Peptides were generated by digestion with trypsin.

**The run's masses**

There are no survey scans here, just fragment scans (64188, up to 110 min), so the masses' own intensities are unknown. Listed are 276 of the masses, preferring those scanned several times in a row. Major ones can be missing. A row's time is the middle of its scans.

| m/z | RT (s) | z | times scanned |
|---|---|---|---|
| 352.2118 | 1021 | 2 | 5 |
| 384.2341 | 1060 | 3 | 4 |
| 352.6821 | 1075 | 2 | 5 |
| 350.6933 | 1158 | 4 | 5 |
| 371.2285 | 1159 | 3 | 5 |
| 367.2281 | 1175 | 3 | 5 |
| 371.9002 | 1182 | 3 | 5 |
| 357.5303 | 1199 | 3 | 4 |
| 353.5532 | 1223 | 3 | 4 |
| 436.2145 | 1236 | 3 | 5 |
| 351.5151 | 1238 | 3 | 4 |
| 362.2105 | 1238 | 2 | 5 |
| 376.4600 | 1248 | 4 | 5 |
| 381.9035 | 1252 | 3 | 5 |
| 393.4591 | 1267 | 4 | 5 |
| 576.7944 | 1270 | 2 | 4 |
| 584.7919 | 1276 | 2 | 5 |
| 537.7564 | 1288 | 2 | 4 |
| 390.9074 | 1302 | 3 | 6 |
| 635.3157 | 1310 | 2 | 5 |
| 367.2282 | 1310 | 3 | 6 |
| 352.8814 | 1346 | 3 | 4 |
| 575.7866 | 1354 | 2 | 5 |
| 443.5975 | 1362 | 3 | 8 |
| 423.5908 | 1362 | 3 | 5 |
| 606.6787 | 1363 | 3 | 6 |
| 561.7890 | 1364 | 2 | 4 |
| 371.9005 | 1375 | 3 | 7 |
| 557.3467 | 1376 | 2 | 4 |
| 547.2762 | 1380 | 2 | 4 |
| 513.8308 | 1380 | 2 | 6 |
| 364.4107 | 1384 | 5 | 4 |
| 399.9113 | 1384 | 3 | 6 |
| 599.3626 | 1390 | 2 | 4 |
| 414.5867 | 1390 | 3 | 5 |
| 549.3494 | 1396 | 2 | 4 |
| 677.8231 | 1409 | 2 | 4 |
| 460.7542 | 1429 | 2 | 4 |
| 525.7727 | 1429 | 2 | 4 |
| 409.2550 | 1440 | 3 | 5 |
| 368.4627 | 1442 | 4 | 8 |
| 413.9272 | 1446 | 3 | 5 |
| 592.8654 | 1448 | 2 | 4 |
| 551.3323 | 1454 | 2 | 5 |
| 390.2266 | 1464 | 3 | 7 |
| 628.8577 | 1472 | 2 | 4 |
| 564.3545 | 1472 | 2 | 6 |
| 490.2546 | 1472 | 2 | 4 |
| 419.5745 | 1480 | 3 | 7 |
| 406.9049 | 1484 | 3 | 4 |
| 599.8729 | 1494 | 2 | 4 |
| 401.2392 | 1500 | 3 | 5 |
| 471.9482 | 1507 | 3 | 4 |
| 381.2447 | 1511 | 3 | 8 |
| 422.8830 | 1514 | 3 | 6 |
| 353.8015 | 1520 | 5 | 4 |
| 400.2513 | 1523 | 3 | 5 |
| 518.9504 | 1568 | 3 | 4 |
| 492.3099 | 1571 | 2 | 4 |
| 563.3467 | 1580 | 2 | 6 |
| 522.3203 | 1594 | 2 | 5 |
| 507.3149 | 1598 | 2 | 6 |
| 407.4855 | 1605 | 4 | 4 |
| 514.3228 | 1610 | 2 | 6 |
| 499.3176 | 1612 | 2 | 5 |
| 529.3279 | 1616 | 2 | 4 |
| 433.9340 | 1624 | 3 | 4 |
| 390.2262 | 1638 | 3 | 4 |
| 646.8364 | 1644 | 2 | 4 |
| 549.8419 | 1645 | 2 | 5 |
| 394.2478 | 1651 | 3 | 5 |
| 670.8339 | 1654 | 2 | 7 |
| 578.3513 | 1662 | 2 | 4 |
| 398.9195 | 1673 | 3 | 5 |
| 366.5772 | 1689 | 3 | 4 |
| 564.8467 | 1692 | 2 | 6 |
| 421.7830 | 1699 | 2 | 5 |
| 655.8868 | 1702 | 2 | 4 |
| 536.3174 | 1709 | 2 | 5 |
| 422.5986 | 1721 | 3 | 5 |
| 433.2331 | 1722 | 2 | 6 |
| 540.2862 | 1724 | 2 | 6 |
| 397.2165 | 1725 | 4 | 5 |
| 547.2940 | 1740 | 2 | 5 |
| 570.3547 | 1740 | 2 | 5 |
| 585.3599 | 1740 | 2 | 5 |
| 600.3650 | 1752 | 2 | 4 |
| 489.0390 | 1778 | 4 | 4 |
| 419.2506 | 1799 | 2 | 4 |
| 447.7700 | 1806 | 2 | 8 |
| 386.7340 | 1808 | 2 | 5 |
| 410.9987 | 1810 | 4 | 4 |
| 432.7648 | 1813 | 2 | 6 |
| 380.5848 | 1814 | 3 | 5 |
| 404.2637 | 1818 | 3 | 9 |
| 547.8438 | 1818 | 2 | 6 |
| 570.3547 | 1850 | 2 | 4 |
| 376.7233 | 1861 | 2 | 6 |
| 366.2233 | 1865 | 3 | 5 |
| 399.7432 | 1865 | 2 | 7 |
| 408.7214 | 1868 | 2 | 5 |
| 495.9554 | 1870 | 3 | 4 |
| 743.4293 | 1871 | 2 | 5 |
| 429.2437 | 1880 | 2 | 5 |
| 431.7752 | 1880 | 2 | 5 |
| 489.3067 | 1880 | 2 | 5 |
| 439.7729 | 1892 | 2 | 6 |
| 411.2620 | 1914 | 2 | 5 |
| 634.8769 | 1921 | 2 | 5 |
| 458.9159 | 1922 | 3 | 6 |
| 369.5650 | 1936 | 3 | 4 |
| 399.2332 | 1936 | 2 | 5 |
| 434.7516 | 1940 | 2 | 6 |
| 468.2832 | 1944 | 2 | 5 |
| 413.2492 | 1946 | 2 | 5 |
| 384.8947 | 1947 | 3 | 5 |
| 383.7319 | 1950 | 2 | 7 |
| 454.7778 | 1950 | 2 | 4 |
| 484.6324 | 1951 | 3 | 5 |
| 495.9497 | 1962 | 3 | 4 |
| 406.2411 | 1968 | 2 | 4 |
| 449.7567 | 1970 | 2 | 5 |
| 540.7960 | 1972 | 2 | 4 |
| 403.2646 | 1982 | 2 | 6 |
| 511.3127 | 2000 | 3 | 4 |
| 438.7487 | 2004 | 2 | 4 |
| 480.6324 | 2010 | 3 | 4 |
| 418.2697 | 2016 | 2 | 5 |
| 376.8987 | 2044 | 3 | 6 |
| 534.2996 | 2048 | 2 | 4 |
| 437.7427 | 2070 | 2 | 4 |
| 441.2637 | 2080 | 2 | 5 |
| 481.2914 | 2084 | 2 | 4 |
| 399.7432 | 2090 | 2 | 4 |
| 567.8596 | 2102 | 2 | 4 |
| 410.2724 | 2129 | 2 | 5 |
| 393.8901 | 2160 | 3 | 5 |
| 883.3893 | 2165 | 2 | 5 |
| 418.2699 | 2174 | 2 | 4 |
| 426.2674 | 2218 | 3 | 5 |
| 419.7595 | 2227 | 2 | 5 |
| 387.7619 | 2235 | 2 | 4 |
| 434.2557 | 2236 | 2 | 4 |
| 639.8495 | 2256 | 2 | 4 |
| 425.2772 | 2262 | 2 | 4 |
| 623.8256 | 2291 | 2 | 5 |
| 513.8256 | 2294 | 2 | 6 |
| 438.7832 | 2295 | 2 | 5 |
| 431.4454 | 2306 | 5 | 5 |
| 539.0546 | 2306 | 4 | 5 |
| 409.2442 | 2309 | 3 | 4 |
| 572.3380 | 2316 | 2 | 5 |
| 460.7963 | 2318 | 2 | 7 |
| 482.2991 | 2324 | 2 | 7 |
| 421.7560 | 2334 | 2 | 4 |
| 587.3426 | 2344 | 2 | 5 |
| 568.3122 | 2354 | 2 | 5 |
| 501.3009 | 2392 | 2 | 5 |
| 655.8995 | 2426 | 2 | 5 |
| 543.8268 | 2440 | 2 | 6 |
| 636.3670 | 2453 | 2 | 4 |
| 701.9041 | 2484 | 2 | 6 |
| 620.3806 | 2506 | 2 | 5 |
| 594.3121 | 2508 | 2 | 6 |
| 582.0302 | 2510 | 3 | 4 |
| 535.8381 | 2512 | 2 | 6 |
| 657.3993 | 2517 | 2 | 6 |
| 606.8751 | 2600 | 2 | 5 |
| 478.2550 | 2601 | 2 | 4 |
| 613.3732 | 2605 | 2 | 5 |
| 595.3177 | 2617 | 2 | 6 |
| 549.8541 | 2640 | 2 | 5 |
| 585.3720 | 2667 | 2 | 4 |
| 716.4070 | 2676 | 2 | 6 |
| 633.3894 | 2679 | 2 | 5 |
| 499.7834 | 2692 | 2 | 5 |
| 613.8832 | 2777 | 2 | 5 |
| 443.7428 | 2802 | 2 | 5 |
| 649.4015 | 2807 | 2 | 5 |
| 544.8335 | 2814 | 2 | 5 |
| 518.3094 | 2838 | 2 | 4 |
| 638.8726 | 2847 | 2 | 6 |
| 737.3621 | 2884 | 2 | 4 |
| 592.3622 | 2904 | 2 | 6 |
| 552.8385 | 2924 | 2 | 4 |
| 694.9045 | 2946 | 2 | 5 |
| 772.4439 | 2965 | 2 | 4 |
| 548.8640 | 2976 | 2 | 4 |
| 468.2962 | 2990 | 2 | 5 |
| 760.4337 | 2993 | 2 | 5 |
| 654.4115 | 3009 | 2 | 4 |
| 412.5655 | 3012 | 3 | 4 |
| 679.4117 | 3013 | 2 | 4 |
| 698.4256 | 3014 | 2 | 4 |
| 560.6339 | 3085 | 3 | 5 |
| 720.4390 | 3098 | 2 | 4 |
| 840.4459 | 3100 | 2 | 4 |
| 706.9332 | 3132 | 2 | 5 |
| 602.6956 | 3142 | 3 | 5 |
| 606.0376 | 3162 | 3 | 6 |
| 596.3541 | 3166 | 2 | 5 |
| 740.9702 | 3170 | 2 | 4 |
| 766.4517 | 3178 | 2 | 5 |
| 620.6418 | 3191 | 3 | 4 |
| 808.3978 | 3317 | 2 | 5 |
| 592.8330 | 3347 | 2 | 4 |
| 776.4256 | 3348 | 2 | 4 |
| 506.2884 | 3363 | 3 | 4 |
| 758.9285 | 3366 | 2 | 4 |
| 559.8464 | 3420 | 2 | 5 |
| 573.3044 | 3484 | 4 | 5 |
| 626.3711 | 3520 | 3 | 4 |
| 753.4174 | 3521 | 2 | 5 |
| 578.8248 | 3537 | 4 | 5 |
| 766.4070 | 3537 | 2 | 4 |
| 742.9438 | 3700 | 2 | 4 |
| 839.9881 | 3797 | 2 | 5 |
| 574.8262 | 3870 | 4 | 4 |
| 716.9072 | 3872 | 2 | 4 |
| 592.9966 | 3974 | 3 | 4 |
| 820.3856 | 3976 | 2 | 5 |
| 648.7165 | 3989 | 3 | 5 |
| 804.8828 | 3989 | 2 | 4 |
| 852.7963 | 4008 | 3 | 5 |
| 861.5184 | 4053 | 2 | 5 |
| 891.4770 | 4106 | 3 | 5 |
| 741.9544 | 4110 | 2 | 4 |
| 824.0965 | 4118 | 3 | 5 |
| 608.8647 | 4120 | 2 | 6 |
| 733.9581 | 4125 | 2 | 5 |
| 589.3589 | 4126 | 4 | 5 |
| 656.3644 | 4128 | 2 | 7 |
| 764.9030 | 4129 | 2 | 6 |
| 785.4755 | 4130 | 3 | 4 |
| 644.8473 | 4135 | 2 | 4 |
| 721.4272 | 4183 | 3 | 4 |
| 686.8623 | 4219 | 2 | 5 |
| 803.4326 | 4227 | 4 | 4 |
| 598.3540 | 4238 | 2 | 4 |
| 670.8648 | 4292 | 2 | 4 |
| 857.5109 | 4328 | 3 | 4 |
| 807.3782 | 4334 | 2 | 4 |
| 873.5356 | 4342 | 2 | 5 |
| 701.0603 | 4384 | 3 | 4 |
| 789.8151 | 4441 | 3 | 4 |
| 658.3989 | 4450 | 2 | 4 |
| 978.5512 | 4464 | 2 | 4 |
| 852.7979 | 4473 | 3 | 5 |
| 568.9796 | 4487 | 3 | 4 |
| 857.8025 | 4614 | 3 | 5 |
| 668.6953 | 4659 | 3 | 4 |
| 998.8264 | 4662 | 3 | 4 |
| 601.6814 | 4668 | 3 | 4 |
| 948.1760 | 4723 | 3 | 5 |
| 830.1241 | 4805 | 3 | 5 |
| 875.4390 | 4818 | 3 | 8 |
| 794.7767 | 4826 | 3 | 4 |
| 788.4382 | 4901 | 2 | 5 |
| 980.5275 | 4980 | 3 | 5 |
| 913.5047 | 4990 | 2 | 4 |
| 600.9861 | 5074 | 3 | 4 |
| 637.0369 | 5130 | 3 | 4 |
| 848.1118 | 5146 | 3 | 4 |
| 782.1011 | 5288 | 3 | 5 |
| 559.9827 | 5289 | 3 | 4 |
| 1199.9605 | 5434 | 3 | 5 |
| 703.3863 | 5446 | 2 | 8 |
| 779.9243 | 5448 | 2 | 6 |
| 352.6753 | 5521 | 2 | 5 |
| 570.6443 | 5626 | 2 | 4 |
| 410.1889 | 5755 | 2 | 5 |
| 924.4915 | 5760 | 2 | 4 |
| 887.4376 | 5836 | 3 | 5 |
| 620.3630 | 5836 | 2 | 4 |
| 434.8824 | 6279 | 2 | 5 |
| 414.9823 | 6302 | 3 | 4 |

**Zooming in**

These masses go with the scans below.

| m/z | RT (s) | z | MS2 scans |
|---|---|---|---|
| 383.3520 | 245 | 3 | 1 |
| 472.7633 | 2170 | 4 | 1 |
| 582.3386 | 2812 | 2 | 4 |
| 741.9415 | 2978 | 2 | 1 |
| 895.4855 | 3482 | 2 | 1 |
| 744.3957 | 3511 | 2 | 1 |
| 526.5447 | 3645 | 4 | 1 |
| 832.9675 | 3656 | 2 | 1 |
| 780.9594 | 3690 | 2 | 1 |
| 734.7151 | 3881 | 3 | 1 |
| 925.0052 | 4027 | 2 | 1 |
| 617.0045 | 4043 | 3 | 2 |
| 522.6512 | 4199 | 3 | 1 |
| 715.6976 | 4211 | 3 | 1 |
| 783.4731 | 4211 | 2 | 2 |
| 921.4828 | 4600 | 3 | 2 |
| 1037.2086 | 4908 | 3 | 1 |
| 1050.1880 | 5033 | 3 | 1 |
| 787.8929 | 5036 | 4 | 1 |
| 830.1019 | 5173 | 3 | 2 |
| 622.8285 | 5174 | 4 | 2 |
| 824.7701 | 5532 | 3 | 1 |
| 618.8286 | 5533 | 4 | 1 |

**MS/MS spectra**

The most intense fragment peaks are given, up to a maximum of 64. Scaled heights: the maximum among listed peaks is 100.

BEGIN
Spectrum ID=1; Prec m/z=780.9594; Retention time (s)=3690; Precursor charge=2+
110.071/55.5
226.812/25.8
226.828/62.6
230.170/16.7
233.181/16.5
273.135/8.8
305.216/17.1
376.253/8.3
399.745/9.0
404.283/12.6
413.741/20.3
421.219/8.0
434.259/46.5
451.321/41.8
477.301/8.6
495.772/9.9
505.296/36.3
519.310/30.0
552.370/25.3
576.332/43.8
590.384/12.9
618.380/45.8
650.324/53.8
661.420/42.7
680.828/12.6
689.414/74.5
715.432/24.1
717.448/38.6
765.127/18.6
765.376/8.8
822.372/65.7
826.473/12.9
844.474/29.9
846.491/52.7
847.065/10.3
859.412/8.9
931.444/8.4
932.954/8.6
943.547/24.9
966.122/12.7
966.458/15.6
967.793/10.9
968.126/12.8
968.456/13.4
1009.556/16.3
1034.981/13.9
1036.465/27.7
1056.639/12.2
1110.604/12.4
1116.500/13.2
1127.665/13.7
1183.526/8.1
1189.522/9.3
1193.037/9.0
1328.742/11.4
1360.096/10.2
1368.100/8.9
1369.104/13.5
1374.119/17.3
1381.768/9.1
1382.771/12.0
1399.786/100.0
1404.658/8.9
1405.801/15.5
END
Rank 1: [TMTpro]-EALVEYTK[TMTpro] (high)
Annotation: 451.321 [y1], 552.370 [y2], 715.432 [y3], 844.474 [y4], 943.547 [y5], 1056.639 [y6], 1127.665 [y7], 434.259 [b1], 505.296 [b2], 618.380 [b3], 717.448 [b4], 846.491 [b5], 1009.556 [b6], 1110.604 [b7], 826.473 [y4-H2O], 413.741 [y4-H2O++], 477.301 [a2], 590.384 [a3], 305.216 [intact tag]

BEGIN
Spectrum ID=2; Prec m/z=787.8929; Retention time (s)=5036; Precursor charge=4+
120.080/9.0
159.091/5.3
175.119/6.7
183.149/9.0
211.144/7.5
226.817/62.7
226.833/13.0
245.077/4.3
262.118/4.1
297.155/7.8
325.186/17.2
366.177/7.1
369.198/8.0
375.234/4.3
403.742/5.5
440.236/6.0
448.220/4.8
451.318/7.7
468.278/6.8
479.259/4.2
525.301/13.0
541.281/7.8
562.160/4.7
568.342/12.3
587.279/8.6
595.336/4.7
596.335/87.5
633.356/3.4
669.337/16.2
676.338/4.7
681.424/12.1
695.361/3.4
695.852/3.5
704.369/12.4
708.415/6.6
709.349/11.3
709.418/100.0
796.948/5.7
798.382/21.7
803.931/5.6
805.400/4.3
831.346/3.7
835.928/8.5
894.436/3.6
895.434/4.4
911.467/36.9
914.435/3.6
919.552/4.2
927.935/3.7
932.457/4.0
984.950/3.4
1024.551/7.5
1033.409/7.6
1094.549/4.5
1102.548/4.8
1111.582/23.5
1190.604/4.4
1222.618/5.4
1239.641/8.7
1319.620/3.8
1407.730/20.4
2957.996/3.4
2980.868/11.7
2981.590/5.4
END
Rank 1: [TMTpro]-YGAIPINFDEDSDPAQSIIEQTAGHR (high)
Annotation: 175.119 [y1], 369.198 [y3], 440.236 [y4], 541.281 [y5], 669.337 [y6], 798.382 [y7], 911.467 [y8], 1024.551 [y9], 1111.582 [y10], 1239.641 [y11], 1407.730 [y13], 704.369 [y13++], 805.400 [y15++], 984.950 [y18++], 894.436 [y25+++], 468.278 [b1], 525.301 [b2], 596.335 [b3], 709.418 [b4], 919.552 [b6], 1094.549 [y10-NH3], 1222.618 [y11-NH3], 695.361 [y13-H2O++], 695.852 [y13-NH3++], 568.342 [a3], 681.424 [a4], 183.149 [internal-IP-CO], 211.144 [internal-IP], 245.077 [internal-DE], 262.118 [internal-NF], 297.155 [internal-PAQ], 325.186 [internal-PIN], 587.279 [internal-PINFD], 120.080 [F immonium]

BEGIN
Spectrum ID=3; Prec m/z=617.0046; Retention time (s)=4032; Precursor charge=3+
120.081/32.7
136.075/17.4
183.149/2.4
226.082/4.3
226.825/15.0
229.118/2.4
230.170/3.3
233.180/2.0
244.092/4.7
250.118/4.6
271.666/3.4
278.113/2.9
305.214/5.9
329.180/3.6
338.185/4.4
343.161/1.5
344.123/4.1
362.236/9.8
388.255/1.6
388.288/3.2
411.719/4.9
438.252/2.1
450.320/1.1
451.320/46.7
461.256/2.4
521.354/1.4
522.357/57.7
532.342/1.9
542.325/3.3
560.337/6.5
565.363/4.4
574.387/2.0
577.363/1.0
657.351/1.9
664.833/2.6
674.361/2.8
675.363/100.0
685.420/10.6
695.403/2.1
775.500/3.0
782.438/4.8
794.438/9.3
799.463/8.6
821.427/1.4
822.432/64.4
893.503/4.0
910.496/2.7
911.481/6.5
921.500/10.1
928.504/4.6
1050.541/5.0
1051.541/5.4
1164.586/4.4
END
Rank 1: [TMTpro]-GPTDFVENYAK[TMTpro] (high)
Annotation: 451.320 [y1], 522.357 [y2], 685.420 [y3], 799.463 [y4], 928.504 [y5], 362.236 [b1], 560.337 [b3], 675.363 [b4], 822.432 [b5], 921.500 [b6], 1050.541 [b7], 1164.586 [b8], 782.438 [y4-NH3], 910.496 [y5-H2O], 911.481 [y5-NH3], 542.325 [b3-H2O], 657.351 [b4-H2O], 532.342 [a3], 794.438 [a5], 893.503 [a6], 226.082 [internal-EN-H2O], 229.118 [internal-VE], 244.092 [internal-EN], 250.118 [internal-NY-CO], 278.113 [internal-NY], 343.161 [internal-VEN], 120.081 [F immonium], 136.075 [Y immonium], 305.214 [intact tag], 1051.541 [b7 isotope]

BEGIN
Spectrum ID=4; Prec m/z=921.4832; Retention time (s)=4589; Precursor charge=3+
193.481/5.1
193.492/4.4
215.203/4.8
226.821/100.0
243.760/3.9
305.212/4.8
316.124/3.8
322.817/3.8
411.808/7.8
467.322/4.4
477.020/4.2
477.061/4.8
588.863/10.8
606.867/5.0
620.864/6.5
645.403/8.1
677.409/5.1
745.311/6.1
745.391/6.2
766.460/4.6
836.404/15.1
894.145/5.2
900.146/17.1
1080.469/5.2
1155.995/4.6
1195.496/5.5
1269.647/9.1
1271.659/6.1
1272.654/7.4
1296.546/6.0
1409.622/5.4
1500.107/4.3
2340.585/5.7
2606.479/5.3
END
Rank 1: [TMTpro]-K[TMTpro]IM[Oxidation]NELITDEDWAEFQR (fairly high)
Annotation: 836.404 [y6], 1080.469 [y8], 1195.496 [y9], 1296.546 [y10], 1409.622 [y11], 620.864 [b5++], 677.409 [b6++], 900.146 [parent-CH4SO+++], 305.212 [intact tag]

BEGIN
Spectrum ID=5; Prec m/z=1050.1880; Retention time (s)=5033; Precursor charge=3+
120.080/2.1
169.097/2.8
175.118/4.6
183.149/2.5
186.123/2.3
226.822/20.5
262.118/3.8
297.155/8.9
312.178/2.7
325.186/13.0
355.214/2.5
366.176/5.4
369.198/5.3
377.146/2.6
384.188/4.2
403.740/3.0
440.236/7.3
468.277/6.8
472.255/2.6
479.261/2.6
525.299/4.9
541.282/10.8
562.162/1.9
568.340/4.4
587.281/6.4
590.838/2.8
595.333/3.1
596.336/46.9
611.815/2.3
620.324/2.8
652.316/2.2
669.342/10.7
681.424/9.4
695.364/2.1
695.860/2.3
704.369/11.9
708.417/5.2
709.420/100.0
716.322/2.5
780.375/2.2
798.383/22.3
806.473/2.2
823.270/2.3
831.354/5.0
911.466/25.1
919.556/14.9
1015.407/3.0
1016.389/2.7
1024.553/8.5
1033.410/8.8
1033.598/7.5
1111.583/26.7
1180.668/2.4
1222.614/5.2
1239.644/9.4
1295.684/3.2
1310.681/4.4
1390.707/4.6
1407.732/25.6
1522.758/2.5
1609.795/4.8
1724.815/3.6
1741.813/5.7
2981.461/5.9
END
The same neutral mass as scan 2, in a different charge state and at about the same time. Shared peaks include scan 2's y6, y7, y8, y9, y10, y11, y13 and y13++.
Rank 1: [TMTpro]-YGAIPINFDEDSDPAQSIIEQTAGHR (high)
Annotation: 175.118 [y1], 312.178 [y2], 369.198 [y3], 440.236 [y4], 541.282 [y5], 669.342 [y6], 798.383 [y7], 911.466 [y8], 1024.553 [y9], 1111.583 [y10], 1239.644 [y11], 620.324 [y11++], 1310.681 [y12], 1407.732 [y13], 704.369 [y13++], 1522.758 [y14], 1609.795 [y15], 1724.815 [y16], 468.277 [b1], 525.299 [b2], 596.336 [b3], 709.420 [b4], 806.473 [b5], 919.556 [b6], 1033.598 [b7], 1180.668 [b8], 1295.684 [b9], 1741.813 [b13], 652.316 [y6-NH3], 780.375 [y7-H2O], 1222.614 [y11-NH3], 611.815 [y11-NH3++], 1390.707 [y13-NH3], 695.364 [y13-H2O++], 695.860 [y13-NH3++], 568.340 [a3], 681.424 [a4], 169.097 [internal-PA], 262.118 [internal-NF], 297.155 [internal-PAQ], 325.186 [internal-PIN], 377.146 [internal-NFD], 384.188 [internal-PAQS], 472.255 [internal-PINF], 587.281 [internal-PINFD], 716.322 [internal-PINFDE], 120.080 [F immonium]

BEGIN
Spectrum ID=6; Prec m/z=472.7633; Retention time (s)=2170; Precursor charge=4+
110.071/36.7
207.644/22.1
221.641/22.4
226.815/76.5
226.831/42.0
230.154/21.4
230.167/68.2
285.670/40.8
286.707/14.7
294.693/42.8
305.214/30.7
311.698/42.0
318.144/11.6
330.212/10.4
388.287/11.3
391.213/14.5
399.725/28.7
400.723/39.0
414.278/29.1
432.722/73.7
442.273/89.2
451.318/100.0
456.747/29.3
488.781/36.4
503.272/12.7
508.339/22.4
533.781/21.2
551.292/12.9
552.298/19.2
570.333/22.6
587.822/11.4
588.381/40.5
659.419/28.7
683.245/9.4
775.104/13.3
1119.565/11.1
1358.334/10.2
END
Rank 1: [TMTpro]-HQIDNPGYAHK[TMTpro] (high)
Annotation: 451.318 [y1], 588.381 [y2], 294.693 [y2++], 659.419 [y3], 330.212 [y3++], 488.781 [y6++], 442.273 [b1], 221.641 [b1++], 570.333 [b2], 285.670 [b2++], 399.725 [b4++], 456.747 [b5++], 533.781 [b7++], 391.213 [b4-NH3++], 414.278 [a1], 318.144 [internal-PGY], 110.071 [H immonium], 305.214 [intact tag]

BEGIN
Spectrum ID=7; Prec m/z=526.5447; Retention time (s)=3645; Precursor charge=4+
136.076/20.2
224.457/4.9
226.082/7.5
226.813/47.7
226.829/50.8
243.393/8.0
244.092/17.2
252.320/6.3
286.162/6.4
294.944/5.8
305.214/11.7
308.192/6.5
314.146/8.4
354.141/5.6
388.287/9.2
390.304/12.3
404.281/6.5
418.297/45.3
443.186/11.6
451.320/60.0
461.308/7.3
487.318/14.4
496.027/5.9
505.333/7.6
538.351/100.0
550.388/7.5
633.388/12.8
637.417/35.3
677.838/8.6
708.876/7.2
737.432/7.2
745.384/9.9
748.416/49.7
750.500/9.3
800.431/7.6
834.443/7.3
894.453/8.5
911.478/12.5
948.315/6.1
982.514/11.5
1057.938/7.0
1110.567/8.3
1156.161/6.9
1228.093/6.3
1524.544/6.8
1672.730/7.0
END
Rank 1: [TMTpro]-ISQDYAQNEIVSK[TMTpro] (high)
Annotation: 451.320 [y1], 538.351 [y2], 637.417 [y3], 750.500 [y4], 418.297 [b1], 505.333 [b2], 633.388 [b3], 748.416 [b4], 911.478 [b5], 982.514 [b6], 1110.567 [b7], 487.318 [b2-H2O], 894.453 [b5-NH3], 390.304 [a1], 244.092 [internal-QD], 314.146 [internal-AQN], 443.186 [internal-AQNE], 136.076 [Y immonium], 305.214 [intact tag]

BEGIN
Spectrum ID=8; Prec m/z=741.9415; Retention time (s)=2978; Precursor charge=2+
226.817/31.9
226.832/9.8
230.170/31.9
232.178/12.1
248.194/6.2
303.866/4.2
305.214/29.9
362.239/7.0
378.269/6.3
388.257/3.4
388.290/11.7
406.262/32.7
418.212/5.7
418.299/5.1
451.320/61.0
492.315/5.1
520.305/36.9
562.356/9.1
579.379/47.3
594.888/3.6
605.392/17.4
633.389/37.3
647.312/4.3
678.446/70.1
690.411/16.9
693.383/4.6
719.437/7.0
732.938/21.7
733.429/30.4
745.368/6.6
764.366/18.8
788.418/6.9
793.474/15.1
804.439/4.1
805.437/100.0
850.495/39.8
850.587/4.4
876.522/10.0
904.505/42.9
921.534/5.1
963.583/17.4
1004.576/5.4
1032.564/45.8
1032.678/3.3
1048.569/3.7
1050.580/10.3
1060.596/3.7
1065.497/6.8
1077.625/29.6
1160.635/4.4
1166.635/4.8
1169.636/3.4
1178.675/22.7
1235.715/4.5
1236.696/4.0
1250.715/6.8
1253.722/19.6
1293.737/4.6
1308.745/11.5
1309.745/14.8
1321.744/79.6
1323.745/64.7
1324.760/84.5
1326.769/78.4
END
Rank 1: [TMTpro]-TNLGDVQK[TMTpro] (high)
Annotation: 451.320 [y1], 579.379 [y2], 678.446 [y3], 793.474 [y4], 850.495 [y5], 963.583 [y6], 1077.625 [y7], 406.262 [b1], 520.305 [b2], 633.389 [b3], 690.411 [b4], 805.437 [b5], 904.505 [b6], 1032.564 [b7], 562.356 [y2-NH3], 1060.596 [y7-NH3], 788.418 [b5-NH3], 378.269 [a1], 492.315 [a2], 605.392 [a3], 1004.576 [a7], 732.938 [parent-H2O++], 733.429 [parent-NH3++], 305.214 [intact tag]

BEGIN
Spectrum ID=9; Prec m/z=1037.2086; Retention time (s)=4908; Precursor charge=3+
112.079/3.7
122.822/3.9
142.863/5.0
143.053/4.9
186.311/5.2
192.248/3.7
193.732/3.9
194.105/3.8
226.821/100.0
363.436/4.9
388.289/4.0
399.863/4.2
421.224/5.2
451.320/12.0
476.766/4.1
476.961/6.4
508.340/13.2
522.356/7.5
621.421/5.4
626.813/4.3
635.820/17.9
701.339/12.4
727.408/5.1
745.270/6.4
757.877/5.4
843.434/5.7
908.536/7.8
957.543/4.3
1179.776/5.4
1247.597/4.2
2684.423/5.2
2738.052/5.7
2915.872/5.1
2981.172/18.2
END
Rank 1: unassigned

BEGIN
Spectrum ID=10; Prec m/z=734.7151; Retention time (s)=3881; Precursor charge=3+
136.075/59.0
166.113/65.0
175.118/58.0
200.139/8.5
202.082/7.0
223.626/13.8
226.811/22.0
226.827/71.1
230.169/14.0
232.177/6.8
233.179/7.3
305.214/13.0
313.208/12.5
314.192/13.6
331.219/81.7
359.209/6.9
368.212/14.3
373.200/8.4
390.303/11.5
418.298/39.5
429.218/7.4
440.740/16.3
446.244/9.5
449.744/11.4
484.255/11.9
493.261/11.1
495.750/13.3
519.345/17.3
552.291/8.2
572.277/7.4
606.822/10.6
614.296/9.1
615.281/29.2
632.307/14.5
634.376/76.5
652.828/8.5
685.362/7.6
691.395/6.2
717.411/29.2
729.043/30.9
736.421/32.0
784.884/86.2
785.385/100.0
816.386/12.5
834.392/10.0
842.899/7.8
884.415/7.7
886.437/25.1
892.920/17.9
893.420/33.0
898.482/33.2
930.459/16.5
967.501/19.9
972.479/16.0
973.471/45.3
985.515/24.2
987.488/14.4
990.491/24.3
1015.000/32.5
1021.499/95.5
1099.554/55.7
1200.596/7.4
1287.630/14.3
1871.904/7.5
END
Rank 1: [TMTpro]-ITDTYSNISSAIGEDRR (high)
Annotation: 175.118 [y1], 331.219 [y2], 166.113 [y2++], 446.244 [y3], 223.626 [y3++], 632.307 [y5], 373.200 [y6++], 990.491 [y9], 495.750 [y9++], 552.291 [y10++], 652.828 [y12++], 784.884 [y14++], 892.920 [y16++], 418.298 [b1], 519.345 [b2], 634.376 [b3], 898.482 [b5], 985.515 [b6], 1099.554 [b7], 1871.904 [b15], 313.208 [y2-H2O], 314.192 [y2-NH3], 429.218 [y3-NH3], 614.296 [y5-H2O], 615.281 [y5-NH3], 886.437 [y8-NH3], 972.479 [y9-H2O], 973.471 [y9-NH3], 1200.596 [y11-NH3], 1287.630 [y12-NH3], 884.415 [y16-NH3++], 717.411 [b4-H2O], 967.501 [b6-H2O], 390.303 [a1], 729.043 [parent-NH3+++], 202.082 [internal-SN], 136.075 [Y immonium], 305.214 [intact tag], 785.385 [y14++ isotope], 893.420 [y16++ isotope]

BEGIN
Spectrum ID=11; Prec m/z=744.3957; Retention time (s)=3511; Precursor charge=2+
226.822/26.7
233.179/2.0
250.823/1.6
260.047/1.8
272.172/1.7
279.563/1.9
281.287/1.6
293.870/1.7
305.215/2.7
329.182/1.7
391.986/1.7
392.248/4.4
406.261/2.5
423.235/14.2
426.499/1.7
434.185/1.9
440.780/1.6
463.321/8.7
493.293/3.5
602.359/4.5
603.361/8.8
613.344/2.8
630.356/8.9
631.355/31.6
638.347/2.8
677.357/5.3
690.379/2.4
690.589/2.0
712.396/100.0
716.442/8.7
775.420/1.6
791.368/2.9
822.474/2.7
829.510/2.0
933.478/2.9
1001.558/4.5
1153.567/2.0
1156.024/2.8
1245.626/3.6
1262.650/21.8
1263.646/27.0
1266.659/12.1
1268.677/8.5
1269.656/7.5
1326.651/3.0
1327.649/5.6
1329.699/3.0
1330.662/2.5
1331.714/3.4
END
Rank 1: [TMTpro]-SVM[Oxidation]LAAGDTFR (fairly high)
Annotation: 423.235 [y3], 392.248 [b1], 638.347 [b3], 822.474 [b5], 933.478 [y9-CH4SO], 829.510 [b6-CH4SO], 1001.558 [b8-CH4SO], 463.321 [a2], 712.396 [parent-CH4SO++], 305.215 [intact tag]

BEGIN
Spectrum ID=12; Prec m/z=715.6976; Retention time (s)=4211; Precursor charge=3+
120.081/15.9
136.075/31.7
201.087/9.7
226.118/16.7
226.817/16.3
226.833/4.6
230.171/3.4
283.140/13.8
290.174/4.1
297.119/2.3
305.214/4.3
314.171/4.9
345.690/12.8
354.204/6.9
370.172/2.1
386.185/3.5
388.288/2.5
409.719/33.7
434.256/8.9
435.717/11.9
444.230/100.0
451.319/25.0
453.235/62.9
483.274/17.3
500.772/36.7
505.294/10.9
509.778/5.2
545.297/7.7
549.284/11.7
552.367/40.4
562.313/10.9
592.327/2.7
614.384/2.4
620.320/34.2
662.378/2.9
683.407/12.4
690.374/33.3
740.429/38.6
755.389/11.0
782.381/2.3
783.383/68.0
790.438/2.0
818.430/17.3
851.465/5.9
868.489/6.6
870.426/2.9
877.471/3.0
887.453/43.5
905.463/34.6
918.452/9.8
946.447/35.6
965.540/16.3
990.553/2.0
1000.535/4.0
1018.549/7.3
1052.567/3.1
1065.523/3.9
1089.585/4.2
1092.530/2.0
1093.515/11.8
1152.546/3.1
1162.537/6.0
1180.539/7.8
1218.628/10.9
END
Rank 1: [TMTpro]-DEAYYFSPQGMTK[TMTpro] (high)
Annotation: 451.319 [y1], 552.367 [y2], 683.407 [y3], 740.429 [y4], 868.489 [y5], 965.540 [y6], 483.274 [y6++], 1052.567 [y7], 549.284 [b2], 620.320 [b3], 783.383 [b4], 946.447 [b5], 1093.515 [b6], 1180.539 [b7], 851.465 [y5-NH3], 1162.537 [b7-H2O], 592.327 [a3], 755.389 [a4], 918.452 [a5], 1065.523 [a6], 1152.546 [a7], 283.140 [internal-PQG], 370.172 [internal-SPQG], 120.081 [F immonium], 136.075 [Y immonium], 305.214 [intact tag]

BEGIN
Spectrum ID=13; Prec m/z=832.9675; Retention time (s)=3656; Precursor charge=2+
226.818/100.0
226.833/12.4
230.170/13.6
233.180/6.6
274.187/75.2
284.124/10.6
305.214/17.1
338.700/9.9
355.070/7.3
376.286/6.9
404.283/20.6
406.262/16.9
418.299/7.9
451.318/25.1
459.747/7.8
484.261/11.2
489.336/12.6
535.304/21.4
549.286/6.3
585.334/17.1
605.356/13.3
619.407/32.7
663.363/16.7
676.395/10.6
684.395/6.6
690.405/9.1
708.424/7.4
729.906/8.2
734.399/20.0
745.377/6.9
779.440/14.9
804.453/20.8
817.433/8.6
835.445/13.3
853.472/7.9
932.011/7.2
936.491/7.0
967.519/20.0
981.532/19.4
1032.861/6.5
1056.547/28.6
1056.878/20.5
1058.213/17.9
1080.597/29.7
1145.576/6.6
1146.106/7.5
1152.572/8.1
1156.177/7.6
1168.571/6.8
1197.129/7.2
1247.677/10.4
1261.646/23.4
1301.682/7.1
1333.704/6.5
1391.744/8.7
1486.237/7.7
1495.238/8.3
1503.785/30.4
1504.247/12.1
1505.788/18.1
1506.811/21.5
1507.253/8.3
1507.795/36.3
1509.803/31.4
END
Rank 1: [TMTpro]-VGGATYQVPVDVR (high)
Annotation: 274.187 [y2], 585.334 [y5], 684.395 [y6], 1261.646 [y12], 404.283 [b1], 690.405 [b5], 853.472 [b6], 981.532 [b7], 1080.597 [b8], 1391.744 [b11], 376.286 [a1], 305.214 [intact tag]

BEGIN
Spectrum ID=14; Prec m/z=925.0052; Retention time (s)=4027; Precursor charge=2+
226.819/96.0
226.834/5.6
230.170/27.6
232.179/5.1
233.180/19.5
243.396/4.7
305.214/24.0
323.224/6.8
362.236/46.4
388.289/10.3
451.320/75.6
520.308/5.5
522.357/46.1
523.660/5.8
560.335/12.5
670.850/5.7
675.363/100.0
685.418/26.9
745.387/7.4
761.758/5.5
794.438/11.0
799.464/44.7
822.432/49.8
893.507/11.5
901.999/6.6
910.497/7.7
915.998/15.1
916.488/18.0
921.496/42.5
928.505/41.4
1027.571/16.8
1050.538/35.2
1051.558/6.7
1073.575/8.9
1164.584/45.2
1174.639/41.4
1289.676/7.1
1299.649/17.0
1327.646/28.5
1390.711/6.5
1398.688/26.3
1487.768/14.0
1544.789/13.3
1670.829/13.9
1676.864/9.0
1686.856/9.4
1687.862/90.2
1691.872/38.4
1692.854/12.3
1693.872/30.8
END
The same neutral mass as scan 3, at another charge and at about the same time. The peaks in common include scan 3's b6, b7, b8, y1, y2, y3, y4 and y5.
Rank 1: [TMTpro]-GPTDFVENYAK[TMTpro] (high)
Annotation: 451.320 [y1], 522.357 [y2], 685.418 [y3], 799.464 [y4], 928.505 [y5], 1027.571 [y6], 1174.639 [y7], 1289.676 [y8], 1390.711 [y9], 1487.768 [y10], 362.236 [b1], 560.335 [b3], 675.363 [b4], 822.432 [b5], 921.496 [b6], 1050.538 [b7], 1164.584 [b8], 1327.646 [b9], 1398.688 [b10], 910.497 [y5-H2O], 794.438 [a5], 893.507 [a6], 1299.649 [a9], 915.998 [parent-H2O++], 916.488 [parent-NH3++], 305.214 [intact tag]

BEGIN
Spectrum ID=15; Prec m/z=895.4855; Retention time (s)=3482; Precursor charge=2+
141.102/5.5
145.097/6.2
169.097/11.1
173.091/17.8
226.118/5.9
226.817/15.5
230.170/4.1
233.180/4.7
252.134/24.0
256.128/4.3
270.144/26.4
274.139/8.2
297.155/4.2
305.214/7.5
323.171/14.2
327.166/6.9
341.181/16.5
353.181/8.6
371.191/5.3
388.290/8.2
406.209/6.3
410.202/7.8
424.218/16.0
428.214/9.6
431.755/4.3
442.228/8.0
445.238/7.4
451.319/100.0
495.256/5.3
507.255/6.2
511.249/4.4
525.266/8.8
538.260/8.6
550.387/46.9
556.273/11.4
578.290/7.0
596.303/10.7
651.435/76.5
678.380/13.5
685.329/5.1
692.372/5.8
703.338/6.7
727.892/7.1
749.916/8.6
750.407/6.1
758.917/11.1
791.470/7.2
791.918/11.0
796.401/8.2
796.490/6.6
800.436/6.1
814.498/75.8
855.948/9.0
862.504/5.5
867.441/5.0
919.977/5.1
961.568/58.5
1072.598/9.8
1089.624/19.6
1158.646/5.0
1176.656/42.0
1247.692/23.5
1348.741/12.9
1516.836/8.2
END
Rank 1: TATPATASQFYTVK[TMTpro] (high)
Annotation: 451.319 [y1], 550.387 [y2], 651.435 [y3], 814.498 [y4], 961.568 [y5], 1089.624 [y6], 1176.656 [y7], 1247.692 [y8], 1348.741 [y9], 1516.836 [y11], 758.917 [y11++], 173.091 [b2], 274.139 [b3], 371.191 [b4], 442.228 [b5], 796.490 [y4-H2O], 1072.598 [y6-NH3], 1158.646 [y7-H2O], 749.916 [y11-H2O++], 750.407 [y11-NH3++], 800.436 [y12-H2O++], 256.128 [b3-H2O], 353.181 [b4-H2O], 424.218 [b5-H2O], 525.266 [b6-H2O], 596.303 [b7-H2O], 145.097 [a2], 141.102 [internal-PA-CO], 169.097 [internal-PA], 252.134 [internal-ATP-H2O], 270.144 [internal-ATP], 341.181 [internal-ATPA], 428.214 [internal-PATAS], 556.273 [internal-PATASQ], 305.214 [intact tag]

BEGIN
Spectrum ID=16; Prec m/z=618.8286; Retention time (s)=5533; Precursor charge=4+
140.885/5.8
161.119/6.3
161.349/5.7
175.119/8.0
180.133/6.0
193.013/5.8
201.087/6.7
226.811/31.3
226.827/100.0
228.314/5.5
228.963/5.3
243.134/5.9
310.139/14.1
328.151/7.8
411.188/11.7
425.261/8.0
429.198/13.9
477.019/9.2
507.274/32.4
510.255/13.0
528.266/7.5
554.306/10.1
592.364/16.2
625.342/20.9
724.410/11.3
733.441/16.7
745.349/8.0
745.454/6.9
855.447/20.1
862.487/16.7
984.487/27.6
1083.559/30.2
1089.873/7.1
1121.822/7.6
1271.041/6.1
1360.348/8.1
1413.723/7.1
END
Rank 1: [TMTpro]-DSLLEPTETVVEMVAELHR (high)
Annotation: 175.119 [y1], 425.261 [y3], 554.306 [y4], 625.342 [y5], 724.410 [y6], 855.447 [y7], 984.487 [y8], 1083.559 [y9], 507.274 [b2], 733.441 [b4], 862.487 [b5], 592.364 [a3], 201.087 [internal-AE], 243.134 [internal-LE], 310.139 [internal-EPT-H2O], 328.151 [internal-EPT], 429.198 [internal-PTET], 528.266 [internal-PTETV]

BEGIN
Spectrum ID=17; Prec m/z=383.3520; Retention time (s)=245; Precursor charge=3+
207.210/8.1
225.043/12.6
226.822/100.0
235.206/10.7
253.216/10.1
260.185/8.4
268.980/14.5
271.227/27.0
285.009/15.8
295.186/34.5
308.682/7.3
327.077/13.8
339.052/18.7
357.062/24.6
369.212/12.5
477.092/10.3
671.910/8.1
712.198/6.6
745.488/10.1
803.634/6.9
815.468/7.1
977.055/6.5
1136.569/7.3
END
Rank 1: no peptide assigned

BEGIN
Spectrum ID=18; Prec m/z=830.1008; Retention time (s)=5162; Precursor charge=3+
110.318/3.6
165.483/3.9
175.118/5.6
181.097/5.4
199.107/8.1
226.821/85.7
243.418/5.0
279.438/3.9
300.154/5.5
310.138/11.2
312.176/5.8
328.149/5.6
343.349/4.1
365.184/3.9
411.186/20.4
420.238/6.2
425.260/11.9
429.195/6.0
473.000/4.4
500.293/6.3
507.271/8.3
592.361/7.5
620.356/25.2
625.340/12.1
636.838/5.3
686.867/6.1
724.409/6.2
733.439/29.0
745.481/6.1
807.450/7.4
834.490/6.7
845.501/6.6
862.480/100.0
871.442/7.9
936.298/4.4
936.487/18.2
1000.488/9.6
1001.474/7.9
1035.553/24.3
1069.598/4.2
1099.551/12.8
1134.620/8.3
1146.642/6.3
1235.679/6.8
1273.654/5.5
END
Compared with scan 16, this peptide measures about 16.00 Da heavier. The peaks in common include that scan's b2, b4, b5, y1, y3, y5 and y6. Shifted by that mass: that scan's y7 to 871.442, y8 to 1000.488, y9 to 1099.551.
Rank 1: [TMTpro]-DSLLEPTETVVEM[Oxidation]VAELHR (high)
Annotation: 175.118 [y1], 312.176 [y2], 425.260 [y3], 625.340 [y5], 724.409 [y6], 871.442 [y7], 1000.488 [y8], 1099.551 [y9], 420.238 [b1], 507.271 [b2], 620.356 [b3], 733.439 [b4], 862.480 [b5], 936.487 [y8-CH4SO], 1035.553 [y9-CH4SO], 1134.620 [y10-CH4SO], 592.361 [a3], 834.490 [a5], 181.097 [internal-PT-H2O], 199.107 [internal-PT], 300.154 [internal-VAE], 310.138 [internal-EPT-H2O], 328.149 [internal-EPT], 429.195 [internal-PTET]

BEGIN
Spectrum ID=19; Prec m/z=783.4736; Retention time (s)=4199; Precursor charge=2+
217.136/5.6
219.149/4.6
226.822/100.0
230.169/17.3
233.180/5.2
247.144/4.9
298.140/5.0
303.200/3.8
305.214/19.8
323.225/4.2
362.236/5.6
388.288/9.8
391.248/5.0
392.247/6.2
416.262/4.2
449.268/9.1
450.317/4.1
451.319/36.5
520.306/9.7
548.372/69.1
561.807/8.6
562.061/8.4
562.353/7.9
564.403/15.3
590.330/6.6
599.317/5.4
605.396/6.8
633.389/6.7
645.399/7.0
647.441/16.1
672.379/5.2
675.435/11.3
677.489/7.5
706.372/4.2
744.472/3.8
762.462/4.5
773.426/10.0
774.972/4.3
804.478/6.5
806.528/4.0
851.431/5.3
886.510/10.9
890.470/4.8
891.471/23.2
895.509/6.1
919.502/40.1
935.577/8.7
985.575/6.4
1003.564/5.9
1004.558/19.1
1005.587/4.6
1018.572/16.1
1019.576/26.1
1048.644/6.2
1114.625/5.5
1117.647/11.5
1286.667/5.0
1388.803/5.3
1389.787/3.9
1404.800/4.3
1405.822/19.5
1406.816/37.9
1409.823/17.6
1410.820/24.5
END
Rank 1: [TMTpro]-GSLLEDVPK[TMTpro] (high)
Annotation: 451.319 [y1], 548.372 [y2], 647.441 [y3], 762.462 [y4], 362.236 [b1], 449.268 [b2], 562.353 [b3], 675.435 [b4], 804.478 [b5], 919.502 [b6], 1018.572 [b7], 305.214 [intact tag]

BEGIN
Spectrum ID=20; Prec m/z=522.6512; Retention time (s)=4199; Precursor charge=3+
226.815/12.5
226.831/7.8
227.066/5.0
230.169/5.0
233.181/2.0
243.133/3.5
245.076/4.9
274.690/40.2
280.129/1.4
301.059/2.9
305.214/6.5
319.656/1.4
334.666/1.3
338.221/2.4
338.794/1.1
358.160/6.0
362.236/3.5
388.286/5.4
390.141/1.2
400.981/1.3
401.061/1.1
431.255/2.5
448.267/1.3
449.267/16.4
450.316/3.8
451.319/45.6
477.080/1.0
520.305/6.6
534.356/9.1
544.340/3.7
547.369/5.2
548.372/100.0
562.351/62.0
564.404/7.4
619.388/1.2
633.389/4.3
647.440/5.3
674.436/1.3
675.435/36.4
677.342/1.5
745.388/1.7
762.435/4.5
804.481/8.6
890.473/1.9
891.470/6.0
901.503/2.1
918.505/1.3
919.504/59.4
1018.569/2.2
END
The same neutral mass as scan 19, in a different charge state and at about the same time. Recurring here: scan 19's b3, b4, b5, b6, b7, y1, y2 and y3.
Rank 1: [TMTpro]-GSLLEDVPK[TMTpro] (high)
Annotation: 451.319 [y1], 548.372 [y2], 274.690 [y2++], 647.440 [y3], 362.236 [b1], 449.267 [b2], 562.351 [b3], 675.435 [b4], 804.481 [b5], 919.504 [b6], 1018.569 [b7], 431.255 [b2-H2O], 544.340 [b3-H2O], 534.356 [a3], 227.066 [internal-ED-H2O], 243.133 [internal-LE], 245.076 [internal-ED], 358.160 [internal-LED], 305.214 [intact tag]

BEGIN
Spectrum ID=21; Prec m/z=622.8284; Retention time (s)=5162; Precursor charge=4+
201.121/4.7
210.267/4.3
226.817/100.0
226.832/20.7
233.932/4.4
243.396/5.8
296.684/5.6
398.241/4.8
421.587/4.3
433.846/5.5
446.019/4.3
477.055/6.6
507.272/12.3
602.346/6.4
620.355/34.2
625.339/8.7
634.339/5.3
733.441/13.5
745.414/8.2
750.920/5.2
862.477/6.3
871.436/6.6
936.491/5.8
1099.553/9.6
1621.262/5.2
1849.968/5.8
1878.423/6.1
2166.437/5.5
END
The same neutral mass as scan 18, at another charge and at about the same time. Shared peaks include scan 18's b2, b3, b4, b5, y5, y7 and y9.
Rank 1: [TMTpro]-DSLLEPTETVVEM[Oxidation]VAELHR (fairly high)
Annotation: 625.339 [y5], 871.436 [y7], 1099.553 [y9], 507.272 [b2], 620.355 [b3], 733.441 [b4], 862.477 [b5], 936.491 [y8-CH4SO], 602.346 [b3-H2O]

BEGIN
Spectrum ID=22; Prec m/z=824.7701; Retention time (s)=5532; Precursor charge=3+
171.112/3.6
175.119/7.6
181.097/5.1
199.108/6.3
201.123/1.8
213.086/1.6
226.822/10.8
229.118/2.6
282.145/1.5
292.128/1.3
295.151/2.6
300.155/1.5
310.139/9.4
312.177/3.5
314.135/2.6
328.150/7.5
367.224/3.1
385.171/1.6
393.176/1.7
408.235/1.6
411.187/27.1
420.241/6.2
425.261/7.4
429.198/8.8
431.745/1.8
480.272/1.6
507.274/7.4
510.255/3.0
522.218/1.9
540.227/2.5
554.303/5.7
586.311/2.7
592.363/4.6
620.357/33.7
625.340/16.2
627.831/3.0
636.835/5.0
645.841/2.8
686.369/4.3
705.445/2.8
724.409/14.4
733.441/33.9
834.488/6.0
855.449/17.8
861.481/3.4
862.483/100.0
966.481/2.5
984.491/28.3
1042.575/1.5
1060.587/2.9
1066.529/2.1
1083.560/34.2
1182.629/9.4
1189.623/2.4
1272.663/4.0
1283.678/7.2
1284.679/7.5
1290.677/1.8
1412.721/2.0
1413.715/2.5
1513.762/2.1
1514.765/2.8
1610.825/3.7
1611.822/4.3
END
The same neutral mass as scan 16, at another charge and at about the same time. Shared peaks include scan 16's y1, y3, y4, y5, y6, y7, y8 and y9.
Rank 1: [TMTpro]-DSLLEPTETVVEMVAELHR (high)
Annotation: 175.119 [y1], 312.177 [y2], 425.261 [y3], 554.303 [y4], 625.340 [y5], 724.409 [y6], 855.449 [y7], 984.491 [y8], 1083.560 [y9], 1182.629 [y10], 1283.678 [y11], 1412.721 [y12], 1513.762 [y13], 1610.825 [y14], 420.241 [b1], 507.274 [b2], 620.357 [b3], 733.441 [b4], 862.483 [b5], 1060.587 [b7], 1189.623 [b8], 1290.677 [b9], 295.151 [y2-NH3], 408.235 [y3-NH3], 966.481 [y8-H2O], 1066.529 [y9-NH3], 1042.575 [b7-H2O], 1272.663 [b9-H2O], 592.363 [a3], 705.445 [a4], 834.488 [a5], 171.112 [internal-VA], 181.097 [internal-PT-H2O], 199.108 [internal-PT], 201.123 [internal-SL], 229.118 [internal-VE], 282.145 [internal-VAE-H2O], 300.155 [internal-VAE], 310.139 [internal-EPT-H2O], 328.150 [internal-EPT], 429.198 [internal-PTET], 1284.679 [y11 isotope], 1413.715 [y12 isotope], 1514.765 [y13 isotope], 1611.822 [y14 isotope]

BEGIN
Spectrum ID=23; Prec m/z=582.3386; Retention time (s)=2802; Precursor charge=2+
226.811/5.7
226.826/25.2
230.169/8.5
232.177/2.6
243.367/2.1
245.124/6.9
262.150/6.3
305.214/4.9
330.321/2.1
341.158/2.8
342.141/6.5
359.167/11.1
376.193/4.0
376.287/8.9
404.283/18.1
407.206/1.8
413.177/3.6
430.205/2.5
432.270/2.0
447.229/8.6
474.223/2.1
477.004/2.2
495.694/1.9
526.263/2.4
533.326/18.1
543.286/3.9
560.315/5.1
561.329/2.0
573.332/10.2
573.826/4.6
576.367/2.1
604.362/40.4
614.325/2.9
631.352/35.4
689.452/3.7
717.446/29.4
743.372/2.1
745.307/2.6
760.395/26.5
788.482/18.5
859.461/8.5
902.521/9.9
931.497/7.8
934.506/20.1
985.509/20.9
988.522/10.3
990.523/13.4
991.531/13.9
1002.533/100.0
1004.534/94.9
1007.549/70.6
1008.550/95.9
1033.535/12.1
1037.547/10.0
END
Rank 1: [TMTpro]-VEALANSR (high)
Annotation: 262.150 [y2], 376.193 [y3], 447.229 [y4], 560.315 [y5], 631.352 [y6], 760.395 [y7], 404.283 [b1], 533.326 [b2], 604.362 [b3], 717.446 [b4], 788.482 [b5], 902.521 [b6], 245.124 [y2-NH3], 359.167 [y3-NH3], 430.205 [y4-NH3], 543.286 [y5-NH3], 614.325 [y6-NH3], 743.372 [y7-NH3], 376.287 [a1], 576.367 [a3], 689.452 [a4], 573.332 [parent-H2O++], 573.826 [parent-NH3++], 305.214 [intact tag]

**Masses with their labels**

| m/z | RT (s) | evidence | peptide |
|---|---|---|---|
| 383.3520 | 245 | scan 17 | unassigned |
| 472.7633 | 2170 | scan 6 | [TMTpro]-HQIDNPGYAHK[TMTpro] |
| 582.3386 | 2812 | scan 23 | [TMTpro]-VEALANSR |
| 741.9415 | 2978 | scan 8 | [TMTpro]-TNLGDVQK[TMTpro] |
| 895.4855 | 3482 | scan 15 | TATPATASQFYTVK[TMTpro] |
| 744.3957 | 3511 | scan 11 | [TMTpro]-SVM[Oxidation]LAAGDTFR |
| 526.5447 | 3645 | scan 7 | [TMTpro]-ISQDYAQNEIVSK[TMTpro] |
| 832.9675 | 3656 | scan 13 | [TMTpro]-VGGATYQVPVDVR |
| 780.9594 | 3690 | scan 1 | [TMTpro]-EALVEYTK[TMTpro] |
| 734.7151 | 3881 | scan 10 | [TMTpro]-ITDTYSNISSAIGEDRR |
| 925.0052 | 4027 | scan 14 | [TMTpro]-GPTDFVENYAK[TMTpro] |
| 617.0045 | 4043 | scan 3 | [TMTpro]-GPTDFVENYAK[TMTpro] |
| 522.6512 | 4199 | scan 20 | [TMTpro]-GSLLEDVPK[TMTpro] |
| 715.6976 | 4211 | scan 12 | [TMTpro]-DEAYYFSPQGMTK[TMTpro] |
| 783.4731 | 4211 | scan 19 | [TMTpro]-GSLLEDVPK[TMTpro] |
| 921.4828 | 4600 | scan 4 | [TMTpro]-K[TMTpro]IM[Oxidation]NELITDEDWAEFQR |
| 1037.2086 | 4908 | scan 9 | unassigned |
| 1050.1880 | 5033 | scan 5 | [TMTpro]-YGAIPINFDEDSDPAQSIIEQTAGHR |
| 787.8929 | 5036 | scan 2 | [TMTpro]-YGAIPINFDEDSDPAQSIIEQTAGHR |
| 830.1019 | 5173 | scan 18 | [TMTpro]-DSLLEPTETVVEM[Oxidation]VAELHR |
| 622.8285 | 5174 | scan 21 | [TMTpro]-DSLLEPTETVVEM[Oxidation]VAELHR |
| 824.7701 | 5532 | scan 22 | [TMTpro]-DSLLEPTETVVEMVAELHR |
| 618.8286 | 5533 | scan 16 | [TMTpro]-DSLLEPTETVVEMVAELHR |